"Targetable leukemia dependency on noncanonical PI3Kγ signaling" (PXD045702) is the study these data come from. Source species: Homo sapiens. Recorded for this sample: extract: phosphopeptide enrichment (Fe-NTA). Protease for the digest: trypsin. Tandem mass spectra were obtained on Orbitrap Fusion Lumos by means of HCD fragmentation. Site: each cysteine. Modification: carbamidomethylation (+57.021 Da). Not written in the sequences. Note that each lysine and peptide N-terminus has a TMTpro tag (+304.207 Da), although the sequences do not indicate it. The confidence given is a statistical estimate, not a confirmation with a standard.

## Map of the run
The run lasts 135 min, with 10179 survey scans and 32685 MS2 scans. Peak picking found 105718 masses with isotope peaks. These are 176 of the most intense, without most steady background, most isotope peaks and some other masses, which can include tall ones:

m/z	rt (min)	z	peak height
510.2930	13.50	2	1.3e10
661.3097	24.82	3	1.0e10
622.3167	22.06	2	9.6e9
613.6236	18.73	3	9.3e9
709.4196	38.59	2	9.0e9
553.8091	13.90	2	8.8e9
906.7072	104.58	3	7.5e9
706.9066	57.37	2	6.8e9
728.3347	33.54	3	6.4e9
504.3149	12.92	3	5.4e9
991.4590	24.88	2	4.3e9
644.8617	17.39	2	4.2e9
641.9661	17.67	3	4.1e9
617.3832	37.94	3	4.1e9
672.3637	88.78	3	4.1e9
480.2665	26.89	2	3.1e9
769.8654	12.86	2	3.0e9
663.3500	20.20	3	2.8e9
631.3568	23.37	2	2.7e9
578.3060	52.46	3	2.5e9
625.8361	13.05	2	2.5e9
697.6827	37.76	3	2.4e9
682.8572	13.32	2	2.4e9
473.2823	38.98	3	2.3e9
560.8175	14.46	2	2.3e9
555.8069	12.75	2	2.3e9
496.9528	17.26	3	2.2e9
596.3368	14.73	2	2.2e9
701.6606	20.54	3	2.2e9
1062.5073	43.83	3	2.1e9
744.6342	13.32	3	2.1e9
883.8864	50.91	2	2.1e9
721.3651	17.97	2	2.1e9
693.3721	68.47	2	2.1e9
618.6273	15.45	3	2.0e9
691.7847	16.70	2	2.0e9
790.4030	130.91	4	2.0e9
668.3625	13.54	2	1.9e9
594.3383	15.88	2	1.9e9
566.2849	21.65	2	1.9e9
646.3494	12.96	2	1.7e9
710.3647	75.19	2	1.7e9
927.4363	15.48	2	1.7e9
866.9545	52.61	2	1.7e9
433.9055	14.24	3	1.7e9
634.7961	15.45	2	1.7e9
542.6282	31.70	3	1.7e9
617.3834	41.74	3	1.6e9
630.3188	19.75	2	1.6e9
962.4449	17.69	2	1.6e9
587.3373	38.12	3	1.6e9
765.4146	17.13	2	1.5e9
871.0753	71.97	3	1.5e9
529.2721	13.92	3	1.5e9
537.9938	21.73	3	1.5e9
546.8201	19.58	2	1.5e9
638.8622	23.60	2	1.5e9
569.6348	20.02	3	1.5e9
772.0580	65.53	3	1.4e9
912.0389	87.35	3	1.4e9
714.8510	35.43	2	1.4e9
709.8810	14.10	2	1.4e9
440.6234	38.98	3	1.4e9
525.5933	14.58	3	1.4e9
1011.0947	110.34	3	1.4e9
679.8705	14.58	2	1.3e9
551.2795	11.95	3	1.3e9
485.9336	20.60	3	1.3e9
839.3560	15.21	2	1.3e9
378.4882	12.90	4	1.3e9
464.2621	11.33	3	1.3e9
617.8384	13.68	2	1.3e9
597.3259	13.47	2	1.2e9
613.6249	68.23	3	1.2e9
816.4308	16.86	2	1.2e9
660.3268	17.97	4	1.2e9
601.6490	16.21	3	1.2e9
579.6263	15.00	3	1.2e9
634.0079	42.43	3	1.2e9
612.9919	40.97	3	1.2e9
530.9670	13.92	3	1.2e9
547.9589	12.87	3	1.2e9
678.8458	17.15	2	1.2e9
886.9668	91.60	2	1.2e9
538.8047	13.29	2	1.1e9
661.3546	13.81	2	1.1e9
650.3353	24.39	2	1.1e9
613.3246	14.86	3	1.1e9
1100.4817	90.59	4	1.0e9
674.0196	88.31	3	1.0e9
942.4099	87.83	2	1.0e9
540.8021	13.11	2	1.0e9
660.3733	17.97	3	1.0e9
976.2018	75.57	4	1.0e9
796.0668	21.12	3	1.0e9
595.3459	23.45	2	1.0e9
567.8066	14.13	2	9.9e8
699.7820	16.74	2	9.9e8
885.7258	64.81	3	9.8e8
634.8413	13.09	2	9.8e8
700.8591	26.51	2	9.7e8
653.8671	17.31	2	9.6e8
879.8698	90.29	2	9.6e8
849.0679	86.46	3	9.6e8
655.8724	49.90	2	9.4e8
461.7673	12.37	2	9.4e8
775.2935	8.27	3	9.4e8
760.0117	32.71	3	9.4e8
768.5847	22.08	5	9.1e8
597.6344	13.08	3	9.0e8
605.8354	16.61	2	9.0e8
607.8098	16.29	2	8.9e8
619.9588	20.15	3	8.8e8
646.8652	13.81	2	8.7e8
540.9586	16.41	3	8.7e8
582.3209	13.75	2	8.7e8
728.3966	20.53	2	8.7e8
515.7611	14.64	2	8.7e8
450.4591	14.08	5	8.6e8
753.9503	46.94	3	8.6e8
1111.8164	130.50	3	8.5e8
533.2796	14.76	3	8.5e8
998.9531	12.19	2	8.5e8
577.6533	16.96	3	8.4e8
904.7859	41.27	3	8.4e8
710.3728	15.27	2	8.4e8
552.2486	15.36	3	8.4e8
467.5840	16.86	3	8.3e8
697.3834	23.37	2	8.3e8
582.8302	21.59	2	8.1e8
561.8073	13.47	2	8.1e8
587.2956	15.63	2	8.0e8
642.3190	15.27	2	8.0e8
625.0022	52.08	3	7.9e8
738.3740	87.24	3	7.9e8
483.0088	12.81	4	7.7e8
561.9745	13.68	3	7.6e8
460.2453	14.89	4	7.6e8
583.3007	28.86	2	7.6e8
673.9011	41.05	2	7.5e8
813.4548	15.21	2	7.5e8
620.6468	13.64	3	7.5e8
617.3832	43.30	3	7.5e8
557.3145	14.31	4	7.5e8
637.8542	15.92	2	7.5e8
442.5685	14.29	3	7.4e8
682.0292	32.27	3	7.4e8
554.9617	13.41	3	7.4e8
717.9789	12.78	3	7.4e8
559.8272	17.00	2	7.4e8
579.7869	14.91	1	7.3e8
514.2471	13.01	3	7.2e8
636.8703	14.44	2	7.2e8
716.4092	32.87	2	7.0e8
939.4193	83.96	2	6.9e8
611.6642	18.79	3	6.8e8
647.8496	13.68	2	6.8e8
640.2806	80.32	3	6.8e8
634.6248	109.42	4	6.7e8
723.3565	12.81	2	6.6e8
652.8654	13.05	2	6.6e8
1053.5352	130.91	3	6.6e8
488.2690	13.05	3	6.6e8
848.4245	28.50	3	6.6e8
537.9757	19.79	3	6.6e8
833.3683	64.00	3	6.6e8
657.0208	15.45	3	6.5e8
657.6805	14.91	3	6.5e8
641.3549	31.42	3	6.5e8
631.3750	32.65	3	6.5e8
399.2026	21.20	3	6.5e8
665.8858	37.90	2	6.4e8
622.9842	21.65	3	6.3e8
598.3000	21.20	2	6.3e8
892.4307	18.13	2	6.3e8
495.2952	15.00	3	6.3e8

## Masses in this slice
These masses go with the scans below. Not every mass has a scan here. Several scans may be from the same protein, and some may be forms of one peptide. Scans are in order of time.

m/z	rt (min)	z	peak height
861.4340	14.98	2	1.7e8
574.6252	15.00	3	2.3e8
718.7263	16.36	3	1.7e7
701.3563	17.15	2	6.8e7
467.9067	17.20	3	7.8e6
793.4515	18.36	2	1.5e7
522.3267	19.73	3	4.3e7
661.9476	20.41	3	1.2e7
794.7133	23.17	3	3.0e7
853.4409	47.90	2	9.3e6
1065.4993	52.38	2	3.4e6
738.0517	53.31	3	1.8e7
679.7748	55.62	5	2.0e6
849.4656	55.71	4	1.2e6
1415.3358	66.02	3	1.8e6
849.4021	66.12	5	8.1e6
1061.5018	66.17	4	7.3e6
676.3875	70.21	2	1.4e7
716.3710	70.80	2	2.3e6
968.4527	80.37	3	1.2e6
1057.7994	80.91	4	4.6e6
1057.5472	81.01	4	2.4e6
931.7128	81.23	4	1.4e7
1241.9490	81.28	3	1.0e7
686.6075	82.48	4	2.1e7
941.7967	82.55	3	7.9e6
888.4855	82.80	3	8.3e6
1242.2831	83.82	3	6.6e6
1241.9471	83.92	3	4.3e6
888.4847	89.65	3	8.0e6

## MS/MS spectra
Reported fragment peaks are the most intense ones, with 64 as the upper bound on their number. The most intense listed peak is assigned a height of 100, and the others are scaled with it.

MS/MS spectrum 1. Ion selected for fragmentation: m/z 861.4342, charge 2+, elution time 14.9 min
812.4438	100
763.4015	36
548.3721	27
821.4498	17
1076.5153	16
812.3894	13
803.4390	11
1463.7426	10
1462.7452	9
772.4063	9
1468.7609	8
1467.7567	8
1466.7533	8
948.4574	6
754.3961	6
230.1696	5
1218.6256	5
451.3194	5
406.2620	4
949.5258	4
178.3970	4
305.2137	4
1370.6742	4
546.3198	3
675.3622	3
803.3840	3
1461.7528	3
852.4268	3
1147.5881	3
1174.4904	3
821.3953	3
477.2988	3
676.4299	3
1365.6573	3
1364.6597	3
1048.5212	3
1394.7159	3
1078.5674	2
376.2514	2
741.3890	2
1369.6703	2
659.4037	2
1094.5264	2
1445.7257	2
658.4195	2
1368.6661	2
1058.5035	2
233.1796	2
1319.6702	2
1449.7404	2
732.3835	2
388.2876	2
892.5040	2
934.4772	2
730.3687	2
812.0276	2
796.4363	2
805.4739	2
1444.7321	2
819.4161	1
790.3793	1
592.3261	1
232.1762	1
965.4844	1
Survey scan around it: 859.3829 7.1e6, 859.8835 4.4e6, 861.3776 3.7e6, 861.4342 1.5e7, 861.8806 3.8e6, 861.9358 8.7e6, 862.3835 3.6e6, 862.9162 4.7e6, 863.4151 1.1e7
Explained peaks: 812.4438 is precursor-H3PO4++ | 548.3721 is y2 | 1076.5153 is b8-H3PO4 | 948.4574 is b7-H3PO4 | 1218.6256 is y9-H3PO4 | 451.3194 is y1 | 406.2620 is b1 | 949.5258 is y6 | 305.2137 is intact tag | 546.3198 is b3-H3PO4 | 675.3622 is b4-H3PO4 | 852.4268 is precursor-H2O++ | 1147.5881 is y8-H3PO4 | 1174.4904 is b8 | 477.2988 is b2 | 676.4299 is y3 | 1078.5674 is y7 | 659.4037 is y3-NH3 | 658.4195 is y3-H2O | 732.3835 is b5-H3PO4 | 892.5040 is y5 | 805.4739 is y4 | 819.4161 is b6-H3PO4
Assignment: TAS(+79.97)EGSEQPK
Certainty: 0.99
Protein: Bridging integrator 2 (BIN2, Q9UBW5)

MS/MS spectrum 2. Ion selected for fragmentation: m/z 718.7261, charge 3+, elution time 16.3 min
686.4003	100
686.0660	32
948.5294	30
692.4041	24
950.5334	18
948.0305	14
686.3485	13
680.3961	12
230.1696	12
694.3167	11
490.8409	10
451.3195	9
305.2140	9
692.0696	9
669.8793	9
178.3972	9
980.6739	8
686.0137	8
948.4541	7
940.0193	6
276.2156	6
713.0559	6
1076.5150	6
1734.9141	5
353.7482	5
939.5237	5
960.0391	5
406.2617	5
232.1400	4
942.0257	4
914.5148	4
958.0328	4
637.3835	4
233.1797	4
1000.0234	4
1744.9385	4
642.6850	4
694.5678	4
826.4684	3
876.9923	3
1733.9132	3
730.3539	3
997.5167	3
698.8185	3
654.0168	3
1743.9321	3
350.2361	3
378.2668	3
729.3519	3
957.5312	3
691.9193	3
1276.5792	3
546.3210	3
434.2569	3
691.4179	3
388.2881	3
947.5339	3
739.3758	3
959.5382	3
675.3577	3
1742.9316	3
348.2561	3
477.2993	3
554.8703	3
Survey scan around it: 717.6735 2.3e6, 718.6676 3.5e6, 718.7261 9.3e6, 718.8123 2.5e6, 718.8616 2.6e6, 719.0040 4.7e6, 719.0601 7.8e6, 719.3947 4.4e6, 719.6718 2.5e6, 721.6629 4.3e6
Compared with scan 1, this peptide measures about 432.30 Da heavier. The peaks in common include that scan's b1, b2 and y1. Moved by the same mass: that scan's y2 to 980.6739 (y3 here).
Explained peaks: 686.0660 is precursor-H3PO4+++ | 490.8409 is y3++ | 451.3195 is y1 | 305.2140 is intact tag | 980.6739 is y3 | 948.4541 is b7-H3PO4 | 713.0559 is precursor-NH3+++ | 1076.5150 is b8-H3PO4 | 406.2617 is b1 | 378.2668 is a1 | 691.9193 is y7++ iso1 | 546.3210 is b3-H3PO4 | 691.4179 is y7++ | 675.3577 is b4-H3PO4 | 477.2993 is b2 | 554.8703 is y4++
Assignment: TAS(+79.97)EGSEQPKK
Certainty: 0.95
Protein: Bridging integrator 2 (BIN2, Q9UBW5)

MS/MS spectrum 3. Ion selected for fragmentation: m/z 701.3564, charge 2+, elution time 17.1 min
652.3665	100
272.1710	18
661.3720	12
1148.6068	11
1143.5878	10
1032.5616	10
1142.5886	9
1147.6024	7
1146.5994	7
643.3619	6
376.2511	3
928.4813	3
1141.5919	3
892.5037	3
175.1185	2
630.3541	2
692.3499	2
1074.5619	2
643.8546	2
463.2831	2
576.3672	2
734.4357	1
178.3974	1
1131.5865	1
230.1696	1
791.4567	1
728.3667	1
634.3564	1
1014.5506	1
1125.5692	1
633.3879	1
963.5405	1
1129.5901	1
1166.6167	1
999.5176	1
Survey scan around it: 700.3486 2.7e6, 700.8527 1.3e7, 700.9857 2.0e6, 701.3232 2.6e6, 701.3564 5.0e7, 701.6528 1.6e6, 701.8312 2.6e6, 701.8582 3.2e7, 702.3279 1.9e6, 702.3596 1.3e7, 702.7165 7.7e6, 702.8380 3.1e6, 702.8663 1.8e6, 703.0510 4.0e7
Explained peaks: 652.3665 is precursor-H3PO4++ | 272.1710 is y2 | 1032.5616 is b9-H3PO4 | 376.2511 is b1 | 928.4813 is y10-H3PO4 | 892.5037 is b7 | 175.1185 is y1 | 692.3499 is precursor-H2O++ | 463.2831 is b2 | 576.3672 is b3 | 734.4357 is b5 | 791.4567 is b6 | 728.3667 is y8-H3PO4 | 633.3879 is b4 | 963.5405 is b8
Assignment: ASLGTGTAS(+79.97)PR
Certainty: 0.99
Protein: Bridging integrator 2 (BIN2, Q9UBW5)

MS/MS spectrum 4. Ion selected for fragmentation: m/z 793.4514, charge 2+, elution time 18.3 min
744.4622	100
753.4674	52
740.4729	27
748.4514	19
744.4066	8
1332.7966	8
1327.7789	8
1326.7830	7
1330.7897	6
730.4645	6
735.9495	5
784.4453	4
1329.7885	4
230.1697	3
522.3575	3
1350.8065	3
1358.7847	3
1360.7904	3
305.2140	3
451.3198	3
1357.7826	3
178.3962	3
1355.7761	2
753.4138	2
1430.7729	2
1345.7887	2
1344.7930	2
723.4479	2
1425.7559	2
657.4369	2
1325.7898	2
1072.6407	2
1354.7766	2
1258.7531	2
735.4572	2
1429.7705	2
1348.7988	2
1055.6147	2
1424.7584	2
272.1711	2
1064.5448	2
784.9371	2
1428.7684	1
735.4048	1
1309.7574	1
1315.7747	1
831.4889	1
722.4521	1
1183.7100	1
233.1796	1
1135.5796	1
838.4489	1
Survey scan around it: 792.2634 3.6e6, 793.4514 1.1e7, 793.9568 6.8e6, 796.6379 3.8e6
Explained peaks: 744.4622 is precursor-H3PO4++ | 740.4729 is b4-H3PO4 | 748.4514 is y4 | 784.4453 is precursor-H2O++ | 522.3575 is y2 | 305.2140 is intact tag | 451.3198 is y1 | 657.4369 is b3 | 1064.5448 is b6 | 784.9371 is precursor-NH3++ | 831.4889 is y5-H3PO4 | 1135.5796 is b7 | 838.4489 is b4
Assignment: PVRT(+79.97)PEAK
Certainty: 0.95
Protein: Bridging integrator 2 (BIN2, Q9UBW5)

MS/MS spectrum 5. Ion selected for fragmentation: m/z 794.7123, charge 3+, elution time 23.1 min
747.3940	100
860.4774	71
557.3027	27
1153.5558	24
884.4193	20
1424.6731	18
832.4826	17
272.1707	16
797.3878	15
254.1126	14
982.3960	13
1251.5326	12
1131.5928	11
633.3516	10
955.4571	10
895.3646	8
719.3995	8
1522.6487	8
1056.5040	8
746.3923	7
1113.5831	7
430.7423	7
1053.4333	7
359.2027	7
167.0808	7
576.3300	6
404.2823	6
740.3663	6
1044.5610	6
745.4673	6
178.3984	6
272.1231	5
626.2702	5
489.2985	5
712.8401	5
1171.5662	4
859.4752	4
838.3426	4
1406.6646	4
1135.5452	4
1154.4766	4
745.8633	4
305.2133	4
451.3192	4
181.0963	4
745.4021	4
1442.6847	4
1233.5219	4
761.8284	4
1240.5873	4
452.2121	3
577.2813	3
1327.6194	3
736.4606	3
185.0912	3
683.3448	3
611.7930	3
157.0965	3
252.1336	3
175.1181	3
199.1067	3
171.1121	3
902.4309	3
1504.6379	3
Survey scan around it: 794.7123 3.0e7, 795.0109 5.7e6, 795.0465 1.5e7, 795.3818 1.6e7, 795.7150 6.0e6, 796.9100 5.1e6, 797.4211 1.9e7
Explained peaks: 747.3940 is b5 | 860.4774 is b6 | 557.3027 is y5 | 1153.5558 is y13-H3PO4 | 884.4193 is y10-H3PO4 | 1424.6731 is y16-H3PO4 | 832.4826 is a6 | 272.1707 is y2 | 797.3878 is y9-H3PO4 | 254.1126 is int. PSS-H2O | 982.3960 is y10 | 1251.5326 is y13 | 1131.5928 is b9 | 633.3516 is b4 | 955.4571 is y11-H3PO4 | 895.3646 is y9 | 719.3995 is a5 | 1522.6487 is y16 | 1056.5040 is y12-H3PO4 | 1113.5831 is b9-H2O | 1053.4333 is y11 | 359.2027 is y3 | 167.0808 is int. PS-H2O | 576.3300 is b3 | 740.3663 is y8-H3PO4 | 1044.5610 is b8 | 272.1231 is int. PSS | 626.2702 is y13++ | 489.2985 is b2 | 712.8401 is y16-H3PO4++ | 838.3426 is y8 | 1154.4766 is y12 | 305.2133 is intact tag | 181.0963 is int. PT-H2O | 1233.5219 is y13-H2O | 761.8284 is y16++ | 1240.5873 is y14-H3PO4 | 577.2813 is y13-H3PO4++ | 1327.6194 is y15-H3PO4 | 185.0912 is int. PS | 683.3448 is y7-H3PO4 | 157.0965 is int. PS-CO | 175.1181 is y1 | 199.1067 is int. PT | 171.1121 is int. PT-CO | 1504.6379 is y16-H2O
Assignment: PSSGNIPSSPTASGGGS(+79.97)PTSPR
Certainty: 0.99
Protein: Bridging integrator 2 (BIN2, Q9UBW5)

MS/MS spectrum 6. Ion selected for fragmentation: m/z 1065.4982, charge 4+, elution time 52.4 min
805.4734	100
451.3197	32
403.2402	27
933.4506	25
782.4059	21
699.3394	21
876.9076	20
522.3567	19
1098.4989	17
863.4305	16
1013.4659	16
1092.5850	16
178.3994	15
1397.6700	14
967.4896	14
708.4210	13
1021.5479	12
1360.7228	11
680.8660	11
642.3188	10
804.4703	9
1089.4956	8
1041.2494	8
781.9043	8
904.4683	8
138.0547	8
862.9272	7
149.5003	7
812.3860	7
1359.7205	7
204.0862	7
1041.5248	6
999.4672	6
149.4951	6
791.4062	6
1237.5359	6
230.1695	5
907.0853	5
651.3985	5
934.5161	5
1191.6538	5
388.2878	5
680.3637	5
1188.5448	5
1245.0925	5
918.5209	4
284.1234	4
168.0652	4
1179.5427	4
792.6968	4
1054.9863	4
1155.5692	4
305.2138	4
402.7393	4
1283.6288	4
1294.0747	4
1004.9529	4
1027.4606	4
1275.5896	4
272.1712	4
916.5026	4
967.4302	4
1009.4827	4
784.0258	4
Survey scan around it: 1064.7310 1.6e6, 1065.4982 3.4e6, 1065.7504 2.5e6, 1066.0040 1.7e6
Explained peaks: 805.4734 is y5 | 451.3197 is y1 | 403.2402 is y5++ | 933.4506 is b13++ | 699.3394 is b9++ | 876.9076 is b12++ | 522.3567 is y2 | 1098.4989 is b16-H3PO4++ | 1013.4659 is b14++ | 1092.5850 is y8 | 1397.6700 is b9 | 708.4210 is y4 | 1021.5479 is y7 | 642.3188 is b8++ | 904.4683 is b5 | 812.3860 is b11++ | 1041.5248 is b6 | 1237.5359 is b18-H2O++ | 651.3985 is y3 | 934.5161 is y6 | 1191.6538 is y9 | 1188.5448 is y19-H2O++ | 1245.0925 is y20-H2O++ | 284.1234 is int. EPG | 1054.9863 is b15-H2O++ | 1155.5692 is b7 | 305.2138 is intact tag | 1283.6288 is b8 | 1294.0747 is b19-H2O++ | 1004.9529 is b14-NH3++ | 916.5026 is y6-H2O
Assignment: ENENIHNQNPEELCTS(+79.97)PTLM(+15.99)TSQVASEPGEAK
Certainty: 0.70
Competing matches: ENENIHNQNPEELCT(+79.97)SPTLM(+15.99)TSQVASEPGEAK 0.20
Protein: Bridging integrator 2 (BIN2, Q9UBW5)

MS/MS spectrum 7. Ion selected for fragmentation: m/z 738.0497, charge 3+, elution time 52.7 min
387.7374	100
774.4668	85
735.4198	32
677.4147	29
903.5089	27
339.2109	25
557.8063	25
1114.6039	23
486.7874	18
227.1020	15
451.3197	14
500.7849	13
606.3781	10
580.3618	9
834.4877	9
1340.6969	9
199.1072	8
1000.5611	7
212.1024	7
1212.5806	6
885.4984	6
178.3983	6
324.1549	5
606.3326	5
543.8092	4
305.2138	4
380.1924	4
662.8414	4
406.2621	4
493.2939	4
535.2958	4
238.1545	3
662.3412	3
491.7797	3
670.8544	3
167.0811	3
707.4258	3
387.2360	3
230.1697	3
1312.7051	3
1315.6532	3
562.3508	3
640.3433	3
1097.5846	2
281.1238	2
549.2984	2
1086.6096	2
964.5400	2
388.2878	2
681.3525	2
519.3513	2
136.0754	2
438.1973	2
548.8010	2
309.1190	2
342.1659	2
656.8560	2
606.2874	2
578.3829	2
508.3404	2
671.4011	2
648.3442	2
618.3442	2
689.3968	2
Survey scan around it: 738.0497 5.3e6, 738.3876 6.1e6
Explained peaks: 387.7374 is y4++ | 774.4668 is y4 | 735.4198 is b4 | 677.4147 is y3 | 903.5089 is y5 | 339.2109 is y3++ | 557.8063 is y7++ | 1114.6039 is y7 | 227.1020 is int. PE | 451.3197 is y1 | 500.7849 is y6++ | 606.3781 is b3 | 580.3618 is y2 | 834.4877 is b5 | 1340.6969 is b10-H3PO4 | 199.1072 is int. PE-CO | 1000.5611 is y6 | 212.1024 is int. PN | 1212.5806 is b8 | 885.4984 is y5-H2O | 324.1549 is int. PEP | 606.3326 is y8++ | 305.2138 is intact tag | 406.2621 is b1 | 493.2939 is b2 | 491.7797 is y6-H2O++ | 707.4258 is a4 | 562.3508 is y2-H2O | 1097.5846 is y7-NH3 | 549.2984 is y7-NH3++ | 438.1973 is int. PNPE | 548.8010 is y7-H2O++ | 578.3829 is a3
Assignment: TSLEVS(+79.97)PNPEPPEK
Certainty: 0.99
Protein: Bridging integrator 2 (BIN2, Q9UBW5)

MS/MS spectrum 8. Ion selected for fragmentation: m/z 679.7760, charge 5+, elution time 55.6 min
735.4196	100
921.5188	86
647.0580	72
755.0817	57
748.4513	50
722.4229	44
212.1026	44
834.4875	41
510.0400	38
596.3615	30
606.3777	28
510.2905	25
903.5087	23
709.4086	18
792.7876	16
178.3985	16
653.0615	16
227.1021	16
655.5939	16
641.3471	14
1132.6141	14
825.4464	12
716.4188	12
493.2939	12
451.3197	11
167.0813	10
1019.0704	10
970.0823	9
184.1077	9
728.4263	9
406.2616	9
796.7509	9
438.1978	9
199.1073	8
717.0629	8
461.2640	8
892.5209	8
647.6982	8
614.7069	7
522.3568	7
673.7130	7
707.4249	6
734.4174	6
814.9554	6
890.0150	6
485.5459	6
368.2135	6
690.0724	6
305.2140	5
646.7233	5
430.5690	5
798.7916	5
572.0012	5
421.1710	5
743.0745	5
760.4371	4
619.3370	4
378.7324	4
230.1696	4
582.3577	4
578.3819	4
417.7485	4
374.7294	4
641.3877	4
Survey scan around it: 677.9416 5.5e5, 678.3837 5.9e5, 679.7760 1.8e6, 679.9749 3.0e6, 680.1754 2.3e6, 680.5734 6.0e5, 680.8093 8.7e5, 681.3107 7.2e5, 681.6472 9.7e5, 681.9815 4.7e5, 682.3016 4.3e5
Relative to scan 7, this peptide measures about 1182.72 Da heavier. The peaks in common include that scan's b1, b2, b3, b4, b5 and y1.
Explained peaks: 735.4196 is b4 | 921.5188 is b6 | 755.0817 is y14+++ | 748.4513 is y4 | 212.1026 is int. PN | 834.4875 is b5 | 606.3777 is b3 | 903.5087 is b6-H2O | 227.1021 is int. PE | 641.3471 is y8++ | 1132.6141 is b8 | 825.4464 is y16+++ | 493.2939 is b2 | 451.3197 is y1 | 1019.0704 is y12++ | 970.0823 is y12-H3PO4++ | 184.1077 is int. PN-CO | 406.2616 is b1 | 438.1978 is int. PNPE | 199.1073 is int. PE-CO | 522.3568 is y2 | 707.4249 is a4 | 305.2140 is intact tag | 572.0012 is y9+++ | 578.3819 is a3 | 374.7294 is y4++
Assignment: TSLEVSPNPEPPEKPVRT(+79.97)PEAK
Certainty: 0.99
Protein: Bridging integrator 2 (BIN2, Q9UBW5)

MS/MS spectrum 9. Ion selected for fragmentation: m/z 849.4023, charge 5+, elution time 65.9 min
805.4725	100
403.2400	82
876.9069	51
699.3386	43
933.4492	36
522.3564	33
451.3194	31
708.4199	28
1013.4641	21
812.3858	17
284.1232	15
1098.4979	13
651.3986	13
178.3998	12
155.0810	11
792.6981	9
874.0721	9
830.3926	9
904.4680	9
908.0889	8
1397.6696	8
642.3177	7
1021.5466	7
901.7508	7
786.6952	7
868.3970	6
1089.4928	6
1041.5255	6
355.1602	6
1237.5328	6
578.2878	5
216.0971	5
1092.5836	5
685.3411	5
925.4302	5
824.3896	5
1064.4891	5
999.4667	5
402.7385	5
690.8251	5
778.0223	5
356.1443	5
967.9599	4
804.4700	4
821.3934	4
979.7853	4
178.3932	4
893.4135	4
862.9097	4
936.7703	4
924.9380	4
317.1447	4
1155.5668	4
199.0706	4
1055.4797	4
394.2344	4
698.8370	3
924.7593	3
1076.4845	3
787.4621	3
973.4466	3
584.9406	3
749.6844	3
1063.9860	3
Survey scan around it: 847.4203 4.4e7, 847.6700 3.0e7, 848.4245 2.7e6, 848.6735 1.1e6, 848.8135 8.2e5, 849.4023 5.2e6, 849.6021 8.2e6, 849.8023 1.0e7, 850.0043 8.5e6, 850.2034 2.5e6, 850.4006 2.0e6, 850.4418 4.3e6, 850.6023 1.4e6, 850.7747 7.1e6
Explained peaks: 805.4725 is y5 | 403.2400 is y5++ | 876.9069 is b12++ | 699.3386 is b9++ | 933.4492 is b13++ | 522.3564 is y2 | 451.3194 is y1 | 708.4199 is y4 | 1013.4641 is b14++ | 812.3858 is b11++ | 284.1232 is int. EPG | 1098.4979 is b16-H3PO4++ | 651.3986 is y3 | 155.0810 is int. PG | 904.4680 is b5 | 1397.6696 is b9 | 642.3177 is b8++ | 1021.5466 is y7 | 868.3970 is b12-NH3++ | 1041.5255 is b6 | 355.1602 is int. PGEA | 1237.5328 is b18-H2O++ | 578.2878 is b7++ | 216.0971 is int. SQ | 1092.5836 is y8 | 1064.4891 is b15++ iso1 | 690.8251 is b9-NH3++ | 356.1443 is int. PEE | 924.9380 is b13-NH3++ | 317.1447 is int. TSQ | 1155.5668 is b7 | 1055.4797 is b15-NH3++ | 394.2344 is y5-H2O++ | 787.4621 is y5-H2O | 1063.9860 is b15++
Assignment: ENENIHNQNPEELCTS(+79.97)PTLMTSQVASEPGEAK
Certainty: 0.85
Competing matches: ENENIHNQNPEELCTSPTLMTS(+79.97)QVASEPGEAK 0.05
Protein: Bridging integrator 2 (BIN2, Q9UBW5)

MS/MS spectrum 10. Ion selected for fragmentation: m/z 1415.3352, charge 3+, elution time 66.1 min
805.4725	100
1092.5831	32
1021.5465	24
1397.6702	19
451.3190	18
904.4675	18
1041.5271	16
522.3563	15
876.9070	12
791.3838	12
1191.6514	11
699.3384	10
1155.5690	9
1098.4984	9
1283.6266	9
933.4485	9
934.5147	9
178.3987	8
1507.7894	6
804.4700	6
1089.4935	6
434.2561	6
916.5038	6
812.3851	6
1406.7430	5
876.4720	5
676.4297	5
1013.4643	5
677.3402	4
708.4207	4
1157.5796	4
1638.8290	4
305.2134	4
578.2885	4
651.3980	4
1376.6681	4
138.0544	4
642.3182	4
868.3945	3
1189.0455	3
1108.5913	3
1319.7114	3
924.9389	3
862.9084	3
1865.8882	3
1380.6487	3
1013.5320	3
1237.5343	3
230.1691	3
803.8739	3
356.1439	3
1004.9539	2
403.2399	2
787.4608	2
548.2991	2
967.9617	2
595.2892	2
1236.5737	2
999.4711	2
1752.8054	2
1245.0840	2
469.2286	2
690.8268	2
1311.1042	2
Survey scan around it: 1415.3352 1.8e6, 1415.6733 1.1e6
Explained peaks: 805.4725 is y5 | 1092.5831 is y8 | 1021.5465 is y7 | 1397.6702 is b9 | 451.3190 is y1 | 904.4675 is b5 | 1041.5271 is b6 | 522.3563 is y2 | 876.9070 is b12++ | 791.3838 is b4 | 1191.6514 is y9 | 699.3384 is b9++ | 1155.5690 is b7 | 1098.4984 is b16-H3PO4++ | 1283.6266 is b8 | 933.4485 is b13++ | 934.5147 is y6 | 1507.7894 is y12 | 434.2561 is b1 | 916.5038 is y6-H2O | 812.3851 is b11++ | 1406.7430 is y11 | 876.4720 is a5 | 1013.4643 is b14++ | 677.3402 is b3 | 708.4207 is y4 | 1638.8290 is y13 | 305.2134 is intact tag | 578.2885 is b7++ | 651.3980 is y3 | 642.3182 is b8++ | 868.3945 is b12-NH3++ | 1319.7114 is y10 | 924.9389 is b13-NH3++ | 1865.8882 is b13 | 1380.6487 is b9-NH3 | 1013.5320 is a6 | 1237.5343 is b18-H2O++ | 803.8739 is b11-NH3++ | 356.1439 is int. PEE | 1004.9539 is b14-NH3++ | 403.2399 is y5++ | 787.4608 is y5-H2O | 548.2991 is b2 | 1752.8054 is b12 | 469.2286 is int. PEEL | 690.8268 is b9-NH3++
Assignment: ENENIHNQNPEELCTS(+79.97)PTLMTSQVASEPGEAK picked at isotope +1
Certainty: 0.90
Competing matches: ENENIHNQNPEELCT(+79.97)SPTLMTSQVASEPGEAK picked at isotope +1 0.05
Protein: Bridging integrator 2 (BIN2, Q9UBW5)

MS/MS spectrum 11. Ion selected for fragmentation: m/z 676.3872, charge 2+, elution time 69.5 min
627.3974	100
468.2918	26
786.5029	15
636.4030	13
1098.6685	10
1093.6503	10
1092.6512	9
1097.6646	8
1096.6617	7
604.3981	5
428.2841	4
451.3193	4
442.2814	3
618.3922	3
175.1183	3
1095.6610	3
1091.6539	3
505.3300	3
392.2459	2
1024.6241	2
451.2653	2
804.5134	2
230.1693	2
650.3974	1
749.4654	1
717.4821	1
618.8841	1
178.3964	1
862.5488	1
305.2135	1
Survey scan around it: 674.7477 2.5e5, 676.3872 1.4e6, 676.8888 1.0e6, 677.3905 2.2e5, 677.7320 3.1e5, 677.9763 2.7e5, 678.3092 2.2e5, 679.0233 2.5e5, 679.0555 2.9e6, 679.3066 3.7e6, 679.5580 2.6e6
Explained peaks: 627.3974 is precursor-H3PO4++ | 468.2918 is y4 | 786.5029 is b5-H3PO4 | 604.3981 is b3 | 175.1183 is y1 | 505.3300 is b2 | 392.2459 is b1 | 451.2653 is y4-NH3 | 650.3974 is y6-H3PO4 | 749.4654 is y7-H3PO4 | 717.4821 is b4 | 862.5488 is y8-H3PO4 | 305.2135 is intact tag
Assignment: SLVIS(+79.97)PPVR
Certainty: 0.99
Protein: Bridging integrator 2 (BIN2, Q9UBW5)

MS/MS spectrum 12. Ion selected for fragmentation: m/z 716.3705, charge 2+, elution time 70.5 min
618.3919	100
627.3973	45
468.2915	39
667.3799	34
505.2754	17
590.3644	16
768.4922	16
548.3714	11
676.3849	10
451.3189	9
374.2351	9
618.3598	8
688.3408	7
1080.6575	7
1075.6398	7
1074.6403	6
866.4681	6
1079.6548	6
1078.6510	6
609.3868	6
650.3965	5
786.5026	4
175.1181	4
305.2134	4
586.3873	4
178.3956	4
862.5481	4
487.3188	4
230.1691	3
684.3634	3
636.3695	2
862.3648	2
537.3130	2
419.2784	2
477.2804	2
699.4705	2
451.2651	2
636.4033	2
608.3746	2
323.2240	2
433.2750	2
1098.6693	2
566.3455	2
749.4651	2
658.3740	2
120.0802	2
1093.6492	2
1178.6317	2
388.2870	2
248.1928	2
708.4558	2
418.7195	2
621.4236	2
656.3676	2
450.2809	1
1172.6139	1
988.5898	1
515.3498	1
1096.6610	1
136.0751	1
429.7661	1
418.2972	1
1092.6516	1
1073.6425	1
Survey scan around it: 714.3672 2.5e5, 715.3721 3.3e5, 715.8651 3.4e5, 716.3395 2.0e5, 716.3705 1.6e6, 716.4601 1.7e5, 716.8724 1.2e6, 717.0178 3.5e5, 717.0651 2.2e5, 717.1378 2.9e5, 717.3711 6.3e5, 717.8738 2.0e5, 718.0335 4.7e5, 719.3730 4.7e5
Relative to scan 11, this peptide measures about 79.97 Da heavier. The peaks in common include scan 11's y1 and y4. Moved by the same mass: scan 11's b3 to 684.3634.
Explained peaks: 468.2915 is y4 | 667.3799 is precursor-H3PO4++ | 866.4681 is b5-H3PO4 | 650.3965 is y6-H3PO4 | 175.1181 is y1 | 305.2134 is intact tag | 586.3873 is b3-H3PO4 | 862.5481 is y8-H3PO4 | 487.3188 is b2-H3PO4 | 684.3634 is b3 | 537.3130 is y5-H3PO4 | 699.4705 is b4-H3PO4 | 451.2651 is y4-NH3 | 749.4651 is y7-H3PO4 | 656.3676 is a3 | 450.2809 is y4-H2O
Assignment: S(+79.97)LVIS(+79.97)PPVR
Certainty: 0.99
Protein: Bridging integrator 2 (BIN2, Q9UBW5)

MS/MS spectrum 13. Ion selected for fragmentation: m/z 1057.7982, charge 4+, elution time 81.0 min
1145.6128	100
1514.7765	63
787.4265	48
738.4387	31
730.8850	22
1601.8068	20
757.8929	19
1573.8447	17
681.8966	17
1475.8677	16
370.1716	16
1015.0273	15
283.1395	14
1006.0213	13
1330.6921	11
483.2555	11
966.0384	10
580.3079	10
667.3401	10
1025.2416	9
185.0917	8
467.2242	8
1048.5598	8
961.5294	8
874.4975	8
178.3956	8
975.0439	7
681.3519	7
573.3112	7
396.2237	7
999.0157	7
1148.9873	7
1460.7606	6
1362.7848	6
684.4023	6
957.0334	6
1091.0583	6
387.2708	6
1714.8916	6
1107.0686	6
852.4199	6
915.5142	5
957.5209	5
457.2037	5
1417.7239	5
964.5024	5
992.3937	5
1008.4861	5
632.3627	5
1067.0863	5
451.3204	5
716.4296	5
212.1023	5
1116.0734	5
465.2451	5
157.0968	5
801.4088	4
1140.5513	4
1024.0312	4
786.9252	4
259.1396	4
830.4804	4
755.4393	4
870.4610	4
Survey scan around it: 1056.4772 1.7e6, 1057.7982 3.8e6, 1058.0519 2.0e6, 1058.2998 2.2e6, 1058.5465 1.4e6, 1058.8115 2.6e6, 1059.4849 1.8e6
Explained peaks: 1145.6128 is y11 | 1514.7765 is y15 | 787.4265 is b8++ | 738.4387 is b8-H3PO4++ | 730.8850 is b7++ | 1601.8068 is y16 | 757.8929 is y15++ | 1573.8447 is b8 | 681.8966 is b7-H3PO4++ | 1475.8677 is b8-H3PO4 | 370.1716 is int. PSGQ | 1015.0273 is b13-H2O++ | 283.1395 is int. GQP | 1330.6921 is y13 | 483.2555 is int. PGGALS | 185.0917 is int. PS | 467.2242 is int. PSGQP | 1048.5598 is y10 | 961.5294 is y9 | 874.4975 is y8 | 975.0439 is b13-H3PO4++ | 681.3519 is b6++ | 573.3112 is y11++ | 396.2237 is int. PGGAL | 999.0157 is y21++ | 1460.7606 is b7 | 1362.7848 is b7-H3PO4 | 1091.0583 is y23++ | 387.2708 is y3 | 1714.8916 is y17 | 1107.0686 is b15-H2O++ | 1417.7239 is y14 | 964.5024 is b12-H2O++ | 632.3627 is b6-H3PO4++ | 1067.0863 is b15-H3PO4++ | 716.4296 is y6 | 212.1023 is int. PGG | 1116.0734 is b15++ | 157.0968 is int. PS-CO | 801.4088 is y16++ | 1024.0312 is b13++ | 830.4804 is b10-H3PO4++ | 870.4610 is b10-H2O++
Assignment: AKS(+79.97)QEEVLPSSTTPSPGGALSPSGQPSSSATEVVLR picked at isotope +1
Certainty: 0.90
Protein: Bridging integrator 2 (BIN2, Q9UBW5)

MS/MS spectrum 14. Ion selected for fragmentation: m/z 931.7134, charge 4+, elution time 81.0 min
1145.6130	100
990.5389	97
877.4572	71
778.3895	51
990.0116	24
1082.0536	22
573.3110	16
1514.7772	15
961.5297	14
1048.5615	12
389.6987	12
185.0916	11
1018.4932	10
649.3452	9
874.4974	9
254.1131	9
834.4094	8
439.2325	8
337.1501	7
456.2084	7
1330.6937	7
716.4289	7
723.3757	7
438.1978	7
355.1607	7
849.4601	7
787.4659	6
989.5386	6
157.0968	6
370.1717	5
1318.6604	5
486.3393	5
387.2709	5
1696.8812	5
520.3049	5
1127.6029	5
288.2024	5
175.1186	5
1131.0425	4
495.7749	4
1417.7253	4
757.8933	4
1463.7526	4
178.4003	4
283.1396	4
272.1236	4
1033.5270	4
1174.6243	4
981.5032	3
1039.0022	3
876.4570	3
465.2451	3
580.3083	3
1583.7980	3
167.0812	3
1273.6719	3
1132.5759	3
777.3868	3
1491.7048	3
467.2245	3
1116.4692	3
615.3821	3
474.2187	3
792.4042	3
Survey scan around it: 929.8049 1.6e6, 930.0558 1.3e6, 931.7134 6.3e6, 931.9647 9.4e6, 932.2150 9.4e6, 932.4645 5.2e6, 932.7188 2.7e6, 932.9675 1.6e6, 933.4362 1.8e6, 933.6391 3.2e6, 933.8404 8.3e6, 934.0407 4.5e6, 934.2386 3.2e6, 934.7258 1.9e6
Explained peaks: 1145.6130 is y11 | 990.5389 is b6 | 877.4572 is b5 | 778.3895 is b4 | 990.0116 is y21-H3PO4++ | 1082.0536 is y23-H3PO4++ | 573.3110 is y11++ | 1514.7772 is y15 | 961.5297 is y9 | 1048.5615 is y10 | 185.0916 is int. PS | 649.3452 is b3 | 874.4974 is y8 | 254.1131 is int. PSS-H2O | 1330.6937 is y13 | 716.4289 is y6 | 849.4601 is a5 | 787.4659 is y7 | 157.0968 is int. PS-CO | 370.1717 is int. PSGQ | 1318.6604 is y28-H3PO4++ | 486.3393 is y4 | 387.2709 is y3 | 1696.8812 is y17-H3PO4 | 520.3049 is b2 | 1127.6029 is y11-H2O | 288.2024 is y2 | 175.1186 is y1 | 1131.0425 is y23++ | 1417.7253 is y14 | 757.8933 is y15++ | 1463.7526 is b11 | 283.1396 is int. GQP | 272.1236 is int. PSS | 1033.5270 is y22-H3PO4++ | 1174.6243 is b8 | 1039.0022 is y21++ | 1583.7980 is y16-H3PO4 | 167.0812 is int. PS-H2O | 1273.6719 is y12 | 1132.5759 is y24-H3PO4++ | 467.2245 is int. PSGQP | 615.3821 is y5 | 474.2187 is int. PSSTT | 792.4042 is y16-H3PO4++
Assignment: SQEEVLPSSTTPSPGGALS(+79.97)PSGQPSSSATEVVLR
Certainty: 0.99
Protein: Bridging integrator 2 (BIN2, Q9UBW5)

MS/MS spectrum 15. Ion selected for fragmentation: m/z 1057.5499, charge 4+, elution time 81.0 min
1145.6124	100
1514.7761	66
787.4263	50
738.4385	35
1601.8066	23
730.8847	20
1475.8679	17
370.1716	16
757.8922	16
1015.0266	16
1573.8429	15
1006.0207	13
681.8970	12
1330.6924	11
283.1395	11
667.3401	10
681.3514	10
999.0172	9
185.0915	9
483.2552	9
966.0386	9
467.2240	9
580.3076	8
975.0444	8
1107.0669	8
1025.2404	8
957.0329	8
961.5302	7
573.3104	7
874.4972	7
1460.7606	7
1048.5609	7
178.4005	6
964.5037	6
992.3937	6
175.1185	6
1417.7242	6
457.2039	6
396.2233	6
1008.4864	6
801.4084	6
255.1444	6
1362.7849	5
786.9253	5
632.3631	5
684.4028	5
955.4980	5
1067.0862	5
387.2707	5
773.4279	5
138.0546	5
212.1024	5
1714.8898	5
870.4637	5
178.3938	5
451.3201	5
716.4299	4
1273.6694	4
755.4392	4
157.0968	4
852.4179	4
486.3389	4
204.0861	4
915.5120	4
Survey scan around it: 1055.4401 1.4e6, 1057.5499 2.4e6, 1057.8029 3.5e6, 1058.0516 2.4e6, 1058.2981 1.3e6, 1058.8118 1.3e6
Compared with scan 14, the neutral mass is about 503.35 Da heavier. Shared peaks include scan 14's y10, y11, y11++, y12, y13, y14, y15 and y15++.
Explained peaks: 1145.6124 is y11 | 1514.7761 is y15 | 787.4263 is b8++ | 738.4385 is b8-H3PO4++ | 1601.8066 is y16 | 730.8847 is b7++ | 1475.8679 is b8-H3PO4 | 370.1716 is int. PSGQ | 757.8922 is y15++ | 1015.0266 is b13-H2O++ | 1573.8429 is b8 | 681.8970 is b7-H3PO4++ | 1330.6924 is y13 | 283.1395 is int. GQP | 681.3514 is b6++ | 999.0172 is y21++ | 185.0915 is int. PS | 483.2552 is int. PGGALS | 467.2240 is int. PSGQP | 975.0444 is b13-H3PO4++ | 1107.0669 is b15-H2O++ | 961.5302 is y9 | 573.3104 is y11++ | 874.4972 is y8 | 1460.7606 is b7 | 1048.5609 is y10 | 964.5037 is b12-H2O++ | 175.1185 is y1 | 1417.7242 is y14 | 396.2233 is int. PGGAL | 801.4084 is y16++ | 1362.7849 is b7-H3PO4 | 632.3631 is b6-H3PO4++ | 1067.0862 is b15-H3PO4++ | 387.2707 is y3 | 212.1024 is int. PGG | 1714.8898 is y17 | 870.4637 is b10-H2O++ | 716.4299 is y6 | 1273.6694 is y12 | 157.0968 is int. PS-CO | 486.3389 is y4
Assignment: AKS(+79.97)QEEVLPSSTTPSPGGALSPSGQPSSSATEVVLR
Certainty: 0.98
Protein: Bridging integrator 2 (BIN2, Q9UBW5)

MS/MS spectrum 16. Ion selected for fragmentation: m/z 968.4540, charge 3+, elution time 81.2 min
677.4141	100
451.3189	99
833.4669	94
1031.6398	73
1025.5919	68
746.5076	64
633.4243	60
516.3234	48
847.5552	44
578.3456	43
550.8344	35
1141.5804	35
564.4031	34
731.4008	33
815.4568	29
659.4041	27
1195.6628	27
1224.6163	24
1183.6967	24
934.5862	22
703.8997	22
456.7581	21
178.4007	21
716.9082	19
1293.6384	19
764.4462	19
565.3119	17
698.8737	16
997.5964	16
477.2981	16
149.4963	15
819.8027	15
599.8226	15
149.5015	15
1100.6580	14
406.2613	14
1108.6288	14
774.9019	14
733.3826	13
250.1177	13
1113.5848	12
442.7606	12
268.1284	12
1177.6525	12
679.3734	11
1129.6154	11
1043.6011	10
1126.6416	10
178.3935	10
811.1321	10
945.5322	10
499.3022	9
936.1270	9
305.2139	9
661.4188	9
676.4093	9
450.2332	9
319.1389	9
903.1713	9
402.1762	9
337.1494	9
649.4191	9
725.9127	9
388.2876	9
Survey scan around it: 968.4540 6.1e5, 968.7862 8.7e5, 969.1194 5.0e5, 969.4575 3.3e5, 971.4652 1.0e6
Explained peaks: 677.4141 is b4 | 451.3189 is y1 | 833.4669 is b6-H3PO4 | 1031.6398 is y7-H3PO4 | 746.5076 is y4-H3PO4 | 633.4243 is y3-H3PO4 | 516.3234 is y7-H3PO4++ | 847.5552 is y5-H3PO4 | 578.3456 is b3 | 1141.5804 is b8 | 564.4031 is y2 | 731.4008 is y3 | 659.4041 is b4-H2O | 1224.6163 is b9-H3PO4 | 934.5862 is y6-H3PO4 | 764.4462 is b5 | 565.3119 is y7++ | 698.8737 is y10-H3PO4++ | 477.2981 is b2 | 599.8226 is y8-H3PO4++ | 406.2613 is b1 | 1113.5848 is a8 | 1129.6154 is y7 | 1043.6011 is b8-H3PO4 | 945.5322 is y5 | 305.2139 is intact tag | 649.4191 is a4
Assignment: TATVSS(+79.97)PLT(+79.97)SPTS(+79.97)PSTLS(+79.97)LK
Certainty: 0.60
Competing matches: TATVSS(+79.97)PLTS(+79.97)PT(+79.97)SPSTLS(+79.97)LK 0.25; TATVSS(+79.97)PLTSPT(+79.97)S(+79.97)PSTLS(+79.97)LK 0.10
Protein: Bridging integrator 2 (BIN2, Q9UBW5)

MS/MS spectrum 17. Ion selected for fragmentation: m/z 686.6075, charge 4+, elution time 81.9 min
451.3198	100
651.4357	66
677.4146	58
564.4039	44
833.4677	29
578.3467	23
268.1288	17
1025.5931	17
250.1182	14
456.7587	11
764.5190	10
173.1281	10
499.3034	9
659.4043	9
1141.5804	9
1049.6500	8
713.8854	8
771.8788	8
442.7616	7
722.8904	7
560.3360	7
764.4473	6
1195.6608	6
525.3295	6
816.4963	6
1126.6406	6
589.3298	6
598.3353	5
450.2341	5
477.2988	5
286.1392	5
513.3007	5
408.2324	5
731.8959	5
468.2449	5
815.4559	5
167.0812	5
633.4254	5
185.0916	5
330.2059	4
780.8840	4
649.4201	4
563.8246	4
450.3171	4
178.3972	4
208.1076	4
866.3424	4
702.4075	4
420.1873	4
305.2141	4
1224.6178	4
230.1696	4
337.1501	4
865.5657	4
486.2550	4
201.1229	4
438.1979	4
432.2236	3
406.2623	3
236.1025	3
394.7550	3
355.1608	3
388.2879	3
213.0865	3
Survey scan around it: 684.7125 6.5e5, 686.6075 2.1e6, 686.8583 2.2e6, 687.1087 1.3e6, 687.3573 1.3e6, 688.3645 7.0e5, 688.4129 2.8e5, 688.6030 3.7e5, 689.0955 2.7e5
Explained peaks: 451.3198 is y1 | 651.4357 is y3 | 677.4146 is b4 | 564.4039 is y2 | 833.4677 is b6-H3PO4 | 578.3467 is b3 | 268.1288 is int. PTS-H2O | 764.5190 is y4 | 173.1281 is int. TV-CO | 659.4043 is b4-H2O | 1141.5804 is b8 | 1049.6500 is y7 | 560.3360 is b3-H2O | 764.4473 is b5 | 525.3295 is y7++ | 477.2988 is b2 | 286.1392 is int. PTS | 167.0812 is int. SP-H2O | 633.4254 is y3-H2O | 185.0916 is int. SP | 649.4201 is a4 | 702.4075 is y11-H3PO4++ | 305.2141 is intact tag | 1224.6178 is b9-H2O | 865.5657 is y5 | 486.2550 is int. PSTLS | 201.1229 is int. TV | 406.2623 is b1
Assignment: TATVSS(+79.97)PLTS(+79.97)PTSPSTLSLK
Certainty: 0.60
Competing matches: TATVSS(+79.97)PLTSPTS(+79.97)PSTLSLK 0.35
Protein: Bridging integrator 2 (BIN2, Q9UBW5)

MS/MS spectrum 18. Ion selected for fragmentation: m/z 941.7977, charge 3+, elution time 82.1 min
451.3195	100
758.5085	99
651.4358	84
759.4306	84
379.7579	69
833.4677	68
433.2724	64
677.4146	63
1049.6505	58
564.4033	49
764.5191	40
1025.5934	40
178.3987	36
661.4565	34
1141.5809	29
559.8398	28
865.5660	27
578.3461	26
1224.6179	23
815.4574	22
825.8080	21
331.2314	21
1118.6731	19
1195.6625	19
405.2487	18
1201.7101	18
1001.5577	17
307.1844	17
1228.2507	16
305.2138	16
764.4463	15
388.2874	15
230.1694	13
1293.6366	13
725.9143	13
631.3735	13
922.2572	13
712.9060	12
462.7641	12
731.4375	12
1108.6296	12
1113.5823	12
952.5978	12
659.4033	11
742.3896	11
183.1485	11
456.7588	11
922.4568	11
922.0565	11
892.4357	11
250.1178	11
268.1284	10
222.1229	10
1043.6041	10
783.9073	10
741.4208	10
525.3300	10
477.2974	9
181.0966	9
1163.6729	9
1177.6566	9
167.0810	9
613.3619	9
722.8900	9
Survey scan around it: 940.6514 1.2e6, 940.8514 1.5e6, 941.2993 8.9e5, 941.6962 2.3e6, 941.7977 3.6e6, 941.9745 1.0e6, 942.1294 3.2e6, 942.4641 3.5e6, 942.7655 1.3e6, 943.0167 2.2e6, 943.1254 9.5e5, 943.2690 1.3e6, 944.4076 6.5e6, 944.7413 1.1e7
Explained peaks: 451.3195 is y1 | 651.4358 is y3 | 833.4677 is b6-H3PO4 | 677.4146 is b4 | 1049.6505 is y7 | 564.4033 is y2 | 764.5191 is y4 | 1141.5809 is b8 | 559.8398 is y8-H3PO4++ | 865.5660 is y5 | 578.3461 is b3 | 1224.6179 is b9-H2O | 1118.6731 is y8-H3PO4 | 305.2138 is intact tag | 764.4463 is b5 | 1113.5823 is a8 | 952.5978 is y6 | 659.4033 is b4-H2O | 742.3896 is y11-H3PO4++ | 1043.6041 is b8-H3PO4 | 525.3300 is y7++ | 477.2974 is b2
Assignment: TATVSS(+79.97)PLTSPT(+79.97)S(+79.97)PSTLSLK
Certainty: 0.55
Competing matches: TATVSS(+79.97)PLT(+79.97)SPTS(+79.97)PSTLSLK 0.35
Protein: Bridging integrator 2 (BIN2, Q9UBW5)

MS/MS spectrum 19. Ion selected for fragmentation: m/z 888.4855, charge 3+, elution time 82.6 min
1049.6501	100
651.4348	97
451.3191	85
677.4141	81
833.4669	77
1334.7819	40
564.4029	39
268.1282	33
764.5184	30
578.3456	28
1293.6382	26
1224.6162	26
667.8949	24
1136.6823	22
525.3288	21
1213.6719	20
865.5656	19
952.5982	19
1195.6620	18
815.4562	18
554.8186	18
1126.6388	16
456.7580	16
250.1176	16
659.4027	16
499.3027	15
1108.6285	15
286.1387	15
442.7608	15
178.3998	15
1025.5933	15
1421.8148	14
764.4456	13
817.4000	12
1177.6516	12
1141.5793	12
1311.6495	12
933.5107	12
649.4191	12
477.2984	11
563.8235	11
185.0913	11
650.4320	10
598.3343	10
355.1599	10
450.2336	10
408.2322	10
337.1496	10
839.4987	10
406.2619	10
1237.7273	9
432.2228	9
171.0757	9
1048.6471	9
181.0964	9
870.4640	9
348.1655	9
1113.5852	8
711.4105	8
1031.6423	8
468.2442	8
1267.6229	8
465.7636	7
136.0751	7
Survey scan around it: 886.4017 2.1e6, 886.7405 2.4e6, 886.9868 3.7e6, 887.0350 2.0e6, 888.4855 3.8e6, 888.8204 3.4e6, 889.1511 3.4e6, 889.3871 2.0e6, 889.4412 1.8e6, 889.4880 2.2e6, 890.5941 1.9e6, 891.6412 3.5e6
Explained peaks: 1049.6501 is y7 | 651.4348 is y3 | 451.3191 is y1 | 677.4141 is b4 | 833.4669 is b6-H3PO4 | 1334.7819 is y10 | 564.4029 is y2 | 268.1282 is int. TSP-H2O | 764.5184 is y4 | 578.3456 is b3 | 1224.6162 is b9-H2O | 667.8949 is y10++ | 1136.6823 is y8 | 525.3288 is y7++ | 865.5656 is y5 | 952.5982 is y6 | 659.4027 is b4-H2O | 286.1387 is int. TSP | 1421.8148 is y11 | 764.4456 is b5 | 1141.5793 is b8 | 1311.6495 is b10-H2O | 649.4191 is a4 | 477.2984 is b2 | 185.0913 is int. SP | 406.2619 is b1 | 1237.7273 is y9 | 1113.5852 is a8 | 711.4105 is y11++ | 1031.6423 is y7-H2O
Assignment: TATVSS(+79.97)PLTSPTSPSTLSLK
Certainty: 0.99
Protein: Bridging integrator 2 (BIN2, Q9UBW5)

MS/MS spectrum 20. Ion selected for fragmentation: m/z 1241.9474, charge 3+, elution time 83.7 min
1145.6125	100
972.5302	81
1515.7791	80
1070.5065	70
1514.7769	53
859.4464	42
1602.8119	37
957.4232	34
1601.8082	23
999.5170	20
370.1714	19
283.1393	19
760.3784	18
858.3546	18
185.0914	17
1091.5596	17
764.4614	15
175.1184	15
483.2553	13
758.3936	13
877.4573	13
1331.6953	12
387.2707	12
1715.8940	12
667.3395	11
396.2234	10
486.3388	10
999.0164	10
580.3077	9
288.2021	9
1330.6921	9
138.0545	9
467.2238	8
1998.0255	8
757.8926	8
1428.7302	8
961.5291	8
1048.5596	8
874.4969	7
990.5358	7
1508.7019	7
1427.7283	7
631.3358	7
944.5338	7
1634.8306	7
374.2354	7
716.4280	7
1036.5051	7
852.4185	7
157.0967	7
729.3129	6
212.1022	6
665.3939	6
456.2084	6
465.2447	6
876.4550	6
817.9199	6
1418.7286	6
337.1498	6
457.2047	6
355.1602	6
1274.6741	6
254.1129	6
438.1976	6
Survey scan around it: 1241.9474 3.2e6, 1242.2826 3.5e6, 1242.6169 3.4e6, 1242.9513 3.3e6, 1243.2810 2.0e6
The same neutral mass as scan 14, in a different charge state, but 3 min later. A modification may sit on another residue here, which would move the fragments between the two sites. Recurring here: scan 14's y6, y8, y9, y10, y11, y13, y15 and y15++.
Explained peaks: 1145.6125 is y11 | 972.5302 is b6-H3PO4 | 1515.7791 is y15 iso1 | 1070.5065 is b6 | 1514.7769 is y15 | 859.4464 is b5-H3PO4 | 1602.8119 is y16 iso1 | 957.4232 is b5 | 1601.8082 is y16 | 999.5170 is y21++ iso1 | 370.1714 is int. PSGQ | 283.1393 is int. GQP | 760.3784 is b4-H3PO4 | 858.3546 is b4 | 185.0914 is int. PS | 175.1184 is y1 | 483.2553 is int. PGGALS | 758.3936 is y15++ iso1 | 1331.6953 is y13 iso1 | 387.2707 is y3 | 396.2234 is int. PGGAL | 486.3388 is y4 | 999.0164 is y21++ | 288.2021 is y2 | 1330.6921 is y13 | 467.2238 is int. PSGQP | 757.8926 is y15++ | 961.5291 is y9 | 1048.5596 is y10 | 874.4969 is y8 | 631.3358 is b3-H3PO4 | 716.4280 is y6 | 157.0967 is int. PS-CO | 729.3129 is b3 | 212.1022 is int. PGG
Assignment: S(+79.97)QEEVLPSSTTPSPGGALSPSGQPSSSATEVVLR
Certainty: 0.99
Protein: Bridging integrator 2 (BIN2, Q9UBW5)

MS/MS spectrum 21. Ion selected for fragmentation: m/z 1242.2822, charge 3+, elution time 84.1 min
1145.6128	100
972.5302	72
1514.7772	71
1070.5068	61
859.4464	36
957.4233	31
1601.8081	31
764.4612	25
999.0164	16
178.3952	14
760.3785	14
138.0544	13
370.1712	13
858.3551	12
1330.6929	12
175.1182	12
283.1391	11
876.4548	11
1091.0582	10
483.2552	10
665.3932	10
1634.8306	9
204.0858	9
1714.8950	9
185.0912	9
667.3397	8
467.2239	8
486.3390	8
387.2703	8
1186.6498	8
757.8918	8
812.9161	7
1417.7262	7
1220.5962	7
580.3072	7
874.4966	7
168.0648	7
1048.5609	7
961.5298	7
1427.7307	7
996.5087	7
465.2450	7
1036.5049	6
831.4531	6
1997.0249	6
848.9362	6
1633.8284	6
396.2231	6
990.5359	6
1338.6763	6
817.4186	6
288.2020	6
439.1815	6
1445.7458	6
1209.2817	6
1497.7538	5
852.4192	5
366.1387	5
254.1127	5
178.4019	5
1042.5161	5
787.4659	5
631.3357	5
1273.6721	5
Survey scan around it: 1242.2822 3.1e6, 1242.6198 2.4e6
Explained peaks: 1145.6128 is y11 | 972.5302 is b6-H3PO4 | 1514.7772 is y15 | 1070.5068 is b6 | 859.4464 is b5-H3PO4 | 957.4233 is b5 | 1601.8081 is y16 | 999.0164 is y21++ | 760.3785 is b4-H3PO4 | 370.1712 is int. PSGQ | 858.3551 is b4 | 1330.6929 is y13 | 175.1182 is y1 | 283.1391 is int. GQP | 1091.0582 is y23++ | 483.2552 is int. PGGALS | 1714.8950 is y17 | 185.0912 is int. PS | 467.2239 is int. PSGQP | 486.3390 is y4 | 387.2703 is y3 | 757.8918 is y15++ | 1417.7262 is y14 | 874.4966 is y8 | 1048.5609 is y10 | 961.5298 is y9 | 1997.0249 is y21 | 396.2231 is int. PGGAL | 288.2020 is y2 | 1445.7458 is b11-H3PO4 | 1209.2817 is precursor-H3PO4+++ | 1497.7538 is y15-NH3 | 1042.5161 is a6 | 787.4659 is y7 | 631.3357 is b3-H3PO4 | 1273.6721 is y12
Assignment: S(+79.97)QEEVLPSSTTPSPGGALSPSGQPSSSATEVVLR picked at isotope +1
Certainty: 0.99
Protein: Bridging integrator 2 (BIN2, Q9UBW5)

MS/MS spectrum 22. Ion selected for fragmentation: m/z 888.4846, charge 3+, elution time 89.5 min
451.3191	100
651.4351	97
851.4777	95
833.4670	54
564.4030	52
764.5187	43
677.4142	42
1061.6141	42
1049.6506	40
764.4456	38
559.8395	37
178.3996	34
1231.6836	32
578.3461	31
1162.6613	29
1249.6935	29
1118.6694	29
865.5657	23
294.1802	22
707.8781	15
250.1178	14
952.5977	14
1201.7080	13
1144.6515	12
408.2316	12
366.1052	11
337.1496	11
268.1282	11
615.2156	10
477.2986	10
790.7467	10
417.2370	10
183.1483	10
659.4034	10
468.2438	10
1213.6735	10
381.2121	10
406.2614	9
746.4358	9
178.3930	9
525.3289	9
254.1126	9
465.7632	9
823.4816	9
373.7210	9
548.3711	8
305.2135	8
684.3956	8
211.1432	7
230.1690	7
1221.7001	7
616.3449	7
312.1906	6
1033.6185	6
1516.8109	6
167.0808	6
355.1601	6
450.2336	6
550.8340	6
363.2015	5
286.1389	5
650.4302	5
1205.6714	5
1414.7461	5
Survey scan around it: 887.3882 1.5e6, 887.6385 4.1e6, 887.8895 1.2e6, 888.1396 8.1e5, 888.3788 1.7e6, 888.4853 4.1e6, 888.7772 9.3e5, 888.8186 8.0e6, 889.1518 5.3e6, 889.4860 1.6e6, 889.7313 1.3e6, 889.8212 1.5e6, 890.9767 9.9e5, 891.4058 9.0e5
Same precursor as scan 19, but 7 min later. A modification may sit on another residue here, which would move the fragments between the two sites. Recurring here: that scan's y1, y2, y3, y4, y5, y6, y7 and y7++.
Explained peaks: 451.3191 is y1 | 651.4351 is y3 | 851.4777 is b6 | 833.4670 is b6-H2O | 564.4030 is y2 | 764.5187 is y4 | 677.4142 is b4 | 1061.6141 is b8 | 1049.6506 is y7 | 764.4456 is b5 | 559.8395 is y8-H3PO4++ | 1231.6836 is b10-H2O | 578.3461 is b3 | 1162.6613 is b9 | 1249.6935 is b10 | 1118.6694 is y8-H3PO4 | 865.5657 is y5 | 294.1802 is int. PLT-H2O | 707.8781 is y10++ | 952.5977 is y6 | 1144.6515 is b9-H2O | 366.1052 is int. PTS(+79.97) | 268.1282 is int. TSP-H2O | 477.2986 is b2 | 183.1483 is int. PL-CO | 659.4034 is b4-H2O | 406.2614 is b1 | 746.4358 is b5-H2O | 525.3289 is y7++ | 823.4816 is a6 | 305.2135 is intact tag | 211.1432 is int. PL | 1221.7001 is a10 | 312.1906 is int. PLT | 1033.6185 is a8 | 1516.8109 is b13-H3PO4 | 286.1389 is int. TSP | 1414.7461 is y10
Assignment: TATVSSPLTSPTS(+79.97)PSTLSLK
Certainty: 0.98
Protein: Bridging integrator 2 (BIN2, Q9UBW5)

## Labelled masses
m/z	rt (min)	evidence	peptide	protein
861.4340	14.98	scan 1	TAS(+79.97)EGSEQPK	BIN2
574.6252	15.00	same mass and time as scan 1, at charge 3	TAS(+79.97)EGSEQPK	BIN2
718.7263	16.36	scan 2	TAS(+79.97)EGSEQPKK	BIN2
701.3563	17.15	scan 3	ASLGTGTAS(+79.97)PR	BIN2
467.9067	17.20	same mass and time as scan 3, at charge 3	ASLGTGTAS(+79.97)PR	BIN2
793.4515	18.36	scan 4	PVRT(+79.97)PEAK	BIN2
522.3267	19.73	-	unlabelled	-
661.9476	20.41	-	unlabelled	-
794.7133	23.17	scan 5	PSSGNIPSSPTASGGGS(+79.97)PTSPR	BIN2
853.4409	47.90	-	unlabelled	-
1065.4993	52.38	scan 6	ENENIHNQNPEELCTS(+79.97)PTLM(+15.99)TSQVASEPGEAK (site uncertain)	BIN2
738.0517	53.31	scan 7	TSLEVS(+79.97)PNPEPPEK	BIN2
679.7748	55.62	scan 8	TSLEVSPNPEPPEKPVRT(+79.97)PEAK	BIN2
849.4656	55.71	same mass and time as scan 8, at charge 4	TSLEVSPNPEPPEKPVRT(+79.97)PEAK	BIN2
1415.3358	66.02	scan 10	ENENIHNQNPEELCTS(+79.97)PTLMTSQVASEPGEAK picked at isotope +1 (site uncertain)	BIN2
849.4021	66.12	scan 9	ENENIHNQNPEELCTS(+79.97)PTLMTSQVASEPGEAK (site uncertain)	BIN2
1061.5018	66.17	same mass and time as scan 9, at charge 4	ENENIHNQNPEELCTS(+79.97)PTLMTSQVASEPGEAK (site uncertain)	BIN2
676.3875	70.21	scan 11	SLVIS(+79.97)PPVR	BIN2
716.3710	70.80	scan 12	S(+79.97)LVIS(+79.97)PPVR	BIN2
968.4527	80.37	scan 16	TATVSS(+79.97)PLT(+79.97)SPTS(+79.97)PSTLS(+79.97)LK (site uncertain)	BIN2
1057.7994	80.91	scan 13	AKS(+79.97)QEEVLPSSTTPSPGGALSPSGQPSSSATEVVLR picked at isotope +1	BIN2
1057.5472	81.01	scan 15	AKS(+79.97)QEEVLPSSTTPSPGGALSPSGQPSSSATEVVLR	BIN2
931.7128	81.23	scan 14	SQEEVLPSSTTPSPGGALS(+79.97)PSGQPSSSATEVVLR	BIN2
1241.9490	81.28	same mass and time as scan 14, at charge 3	SQEEVLPSSTTPSPGGALS(+79.97)PSGQPSSSATEVVLR	BIN2
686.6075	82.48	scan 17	TATVSS(+79.97)PLTS(+79.97)PTSPSTLSLK (site uncertain)	BIN2
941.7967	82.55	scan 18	TATVSS(+79.97)PLTSPT(+79.97)S(+79.97)PSTLSLK (site uncertain)	BIN2
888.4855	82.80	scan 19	TATVSS(+79.97)PLTSPTSPSTLSLK	BIN2
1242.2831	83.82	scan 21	S(+79.97)QEEVLPSSTTPSPGGALSPSGQPSSSATEVVLR picked at isotope +1	BIN2
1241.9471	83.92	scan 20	S(+79.97)QEEVLPSSTTPSPGGALSPSGQPSSSATEVVLR	BIN2
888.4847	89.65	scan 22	TATVSSPLTSPTS(+79.97)PSTLSLK	BIN2

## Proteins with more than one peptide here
- Scans 1, 2, 3, 4, 5, 6, 7, 8, 9, 10, 11, 12, 13, 14, 15, 16, 17, 18, 19, 20, 21 and 22: 12 peptides of Bridging integrator 2 (BIN2, Q9UBW5). These scans cover residues 259-287, 355-390, 393-403 and 428-514 of its 565 residues.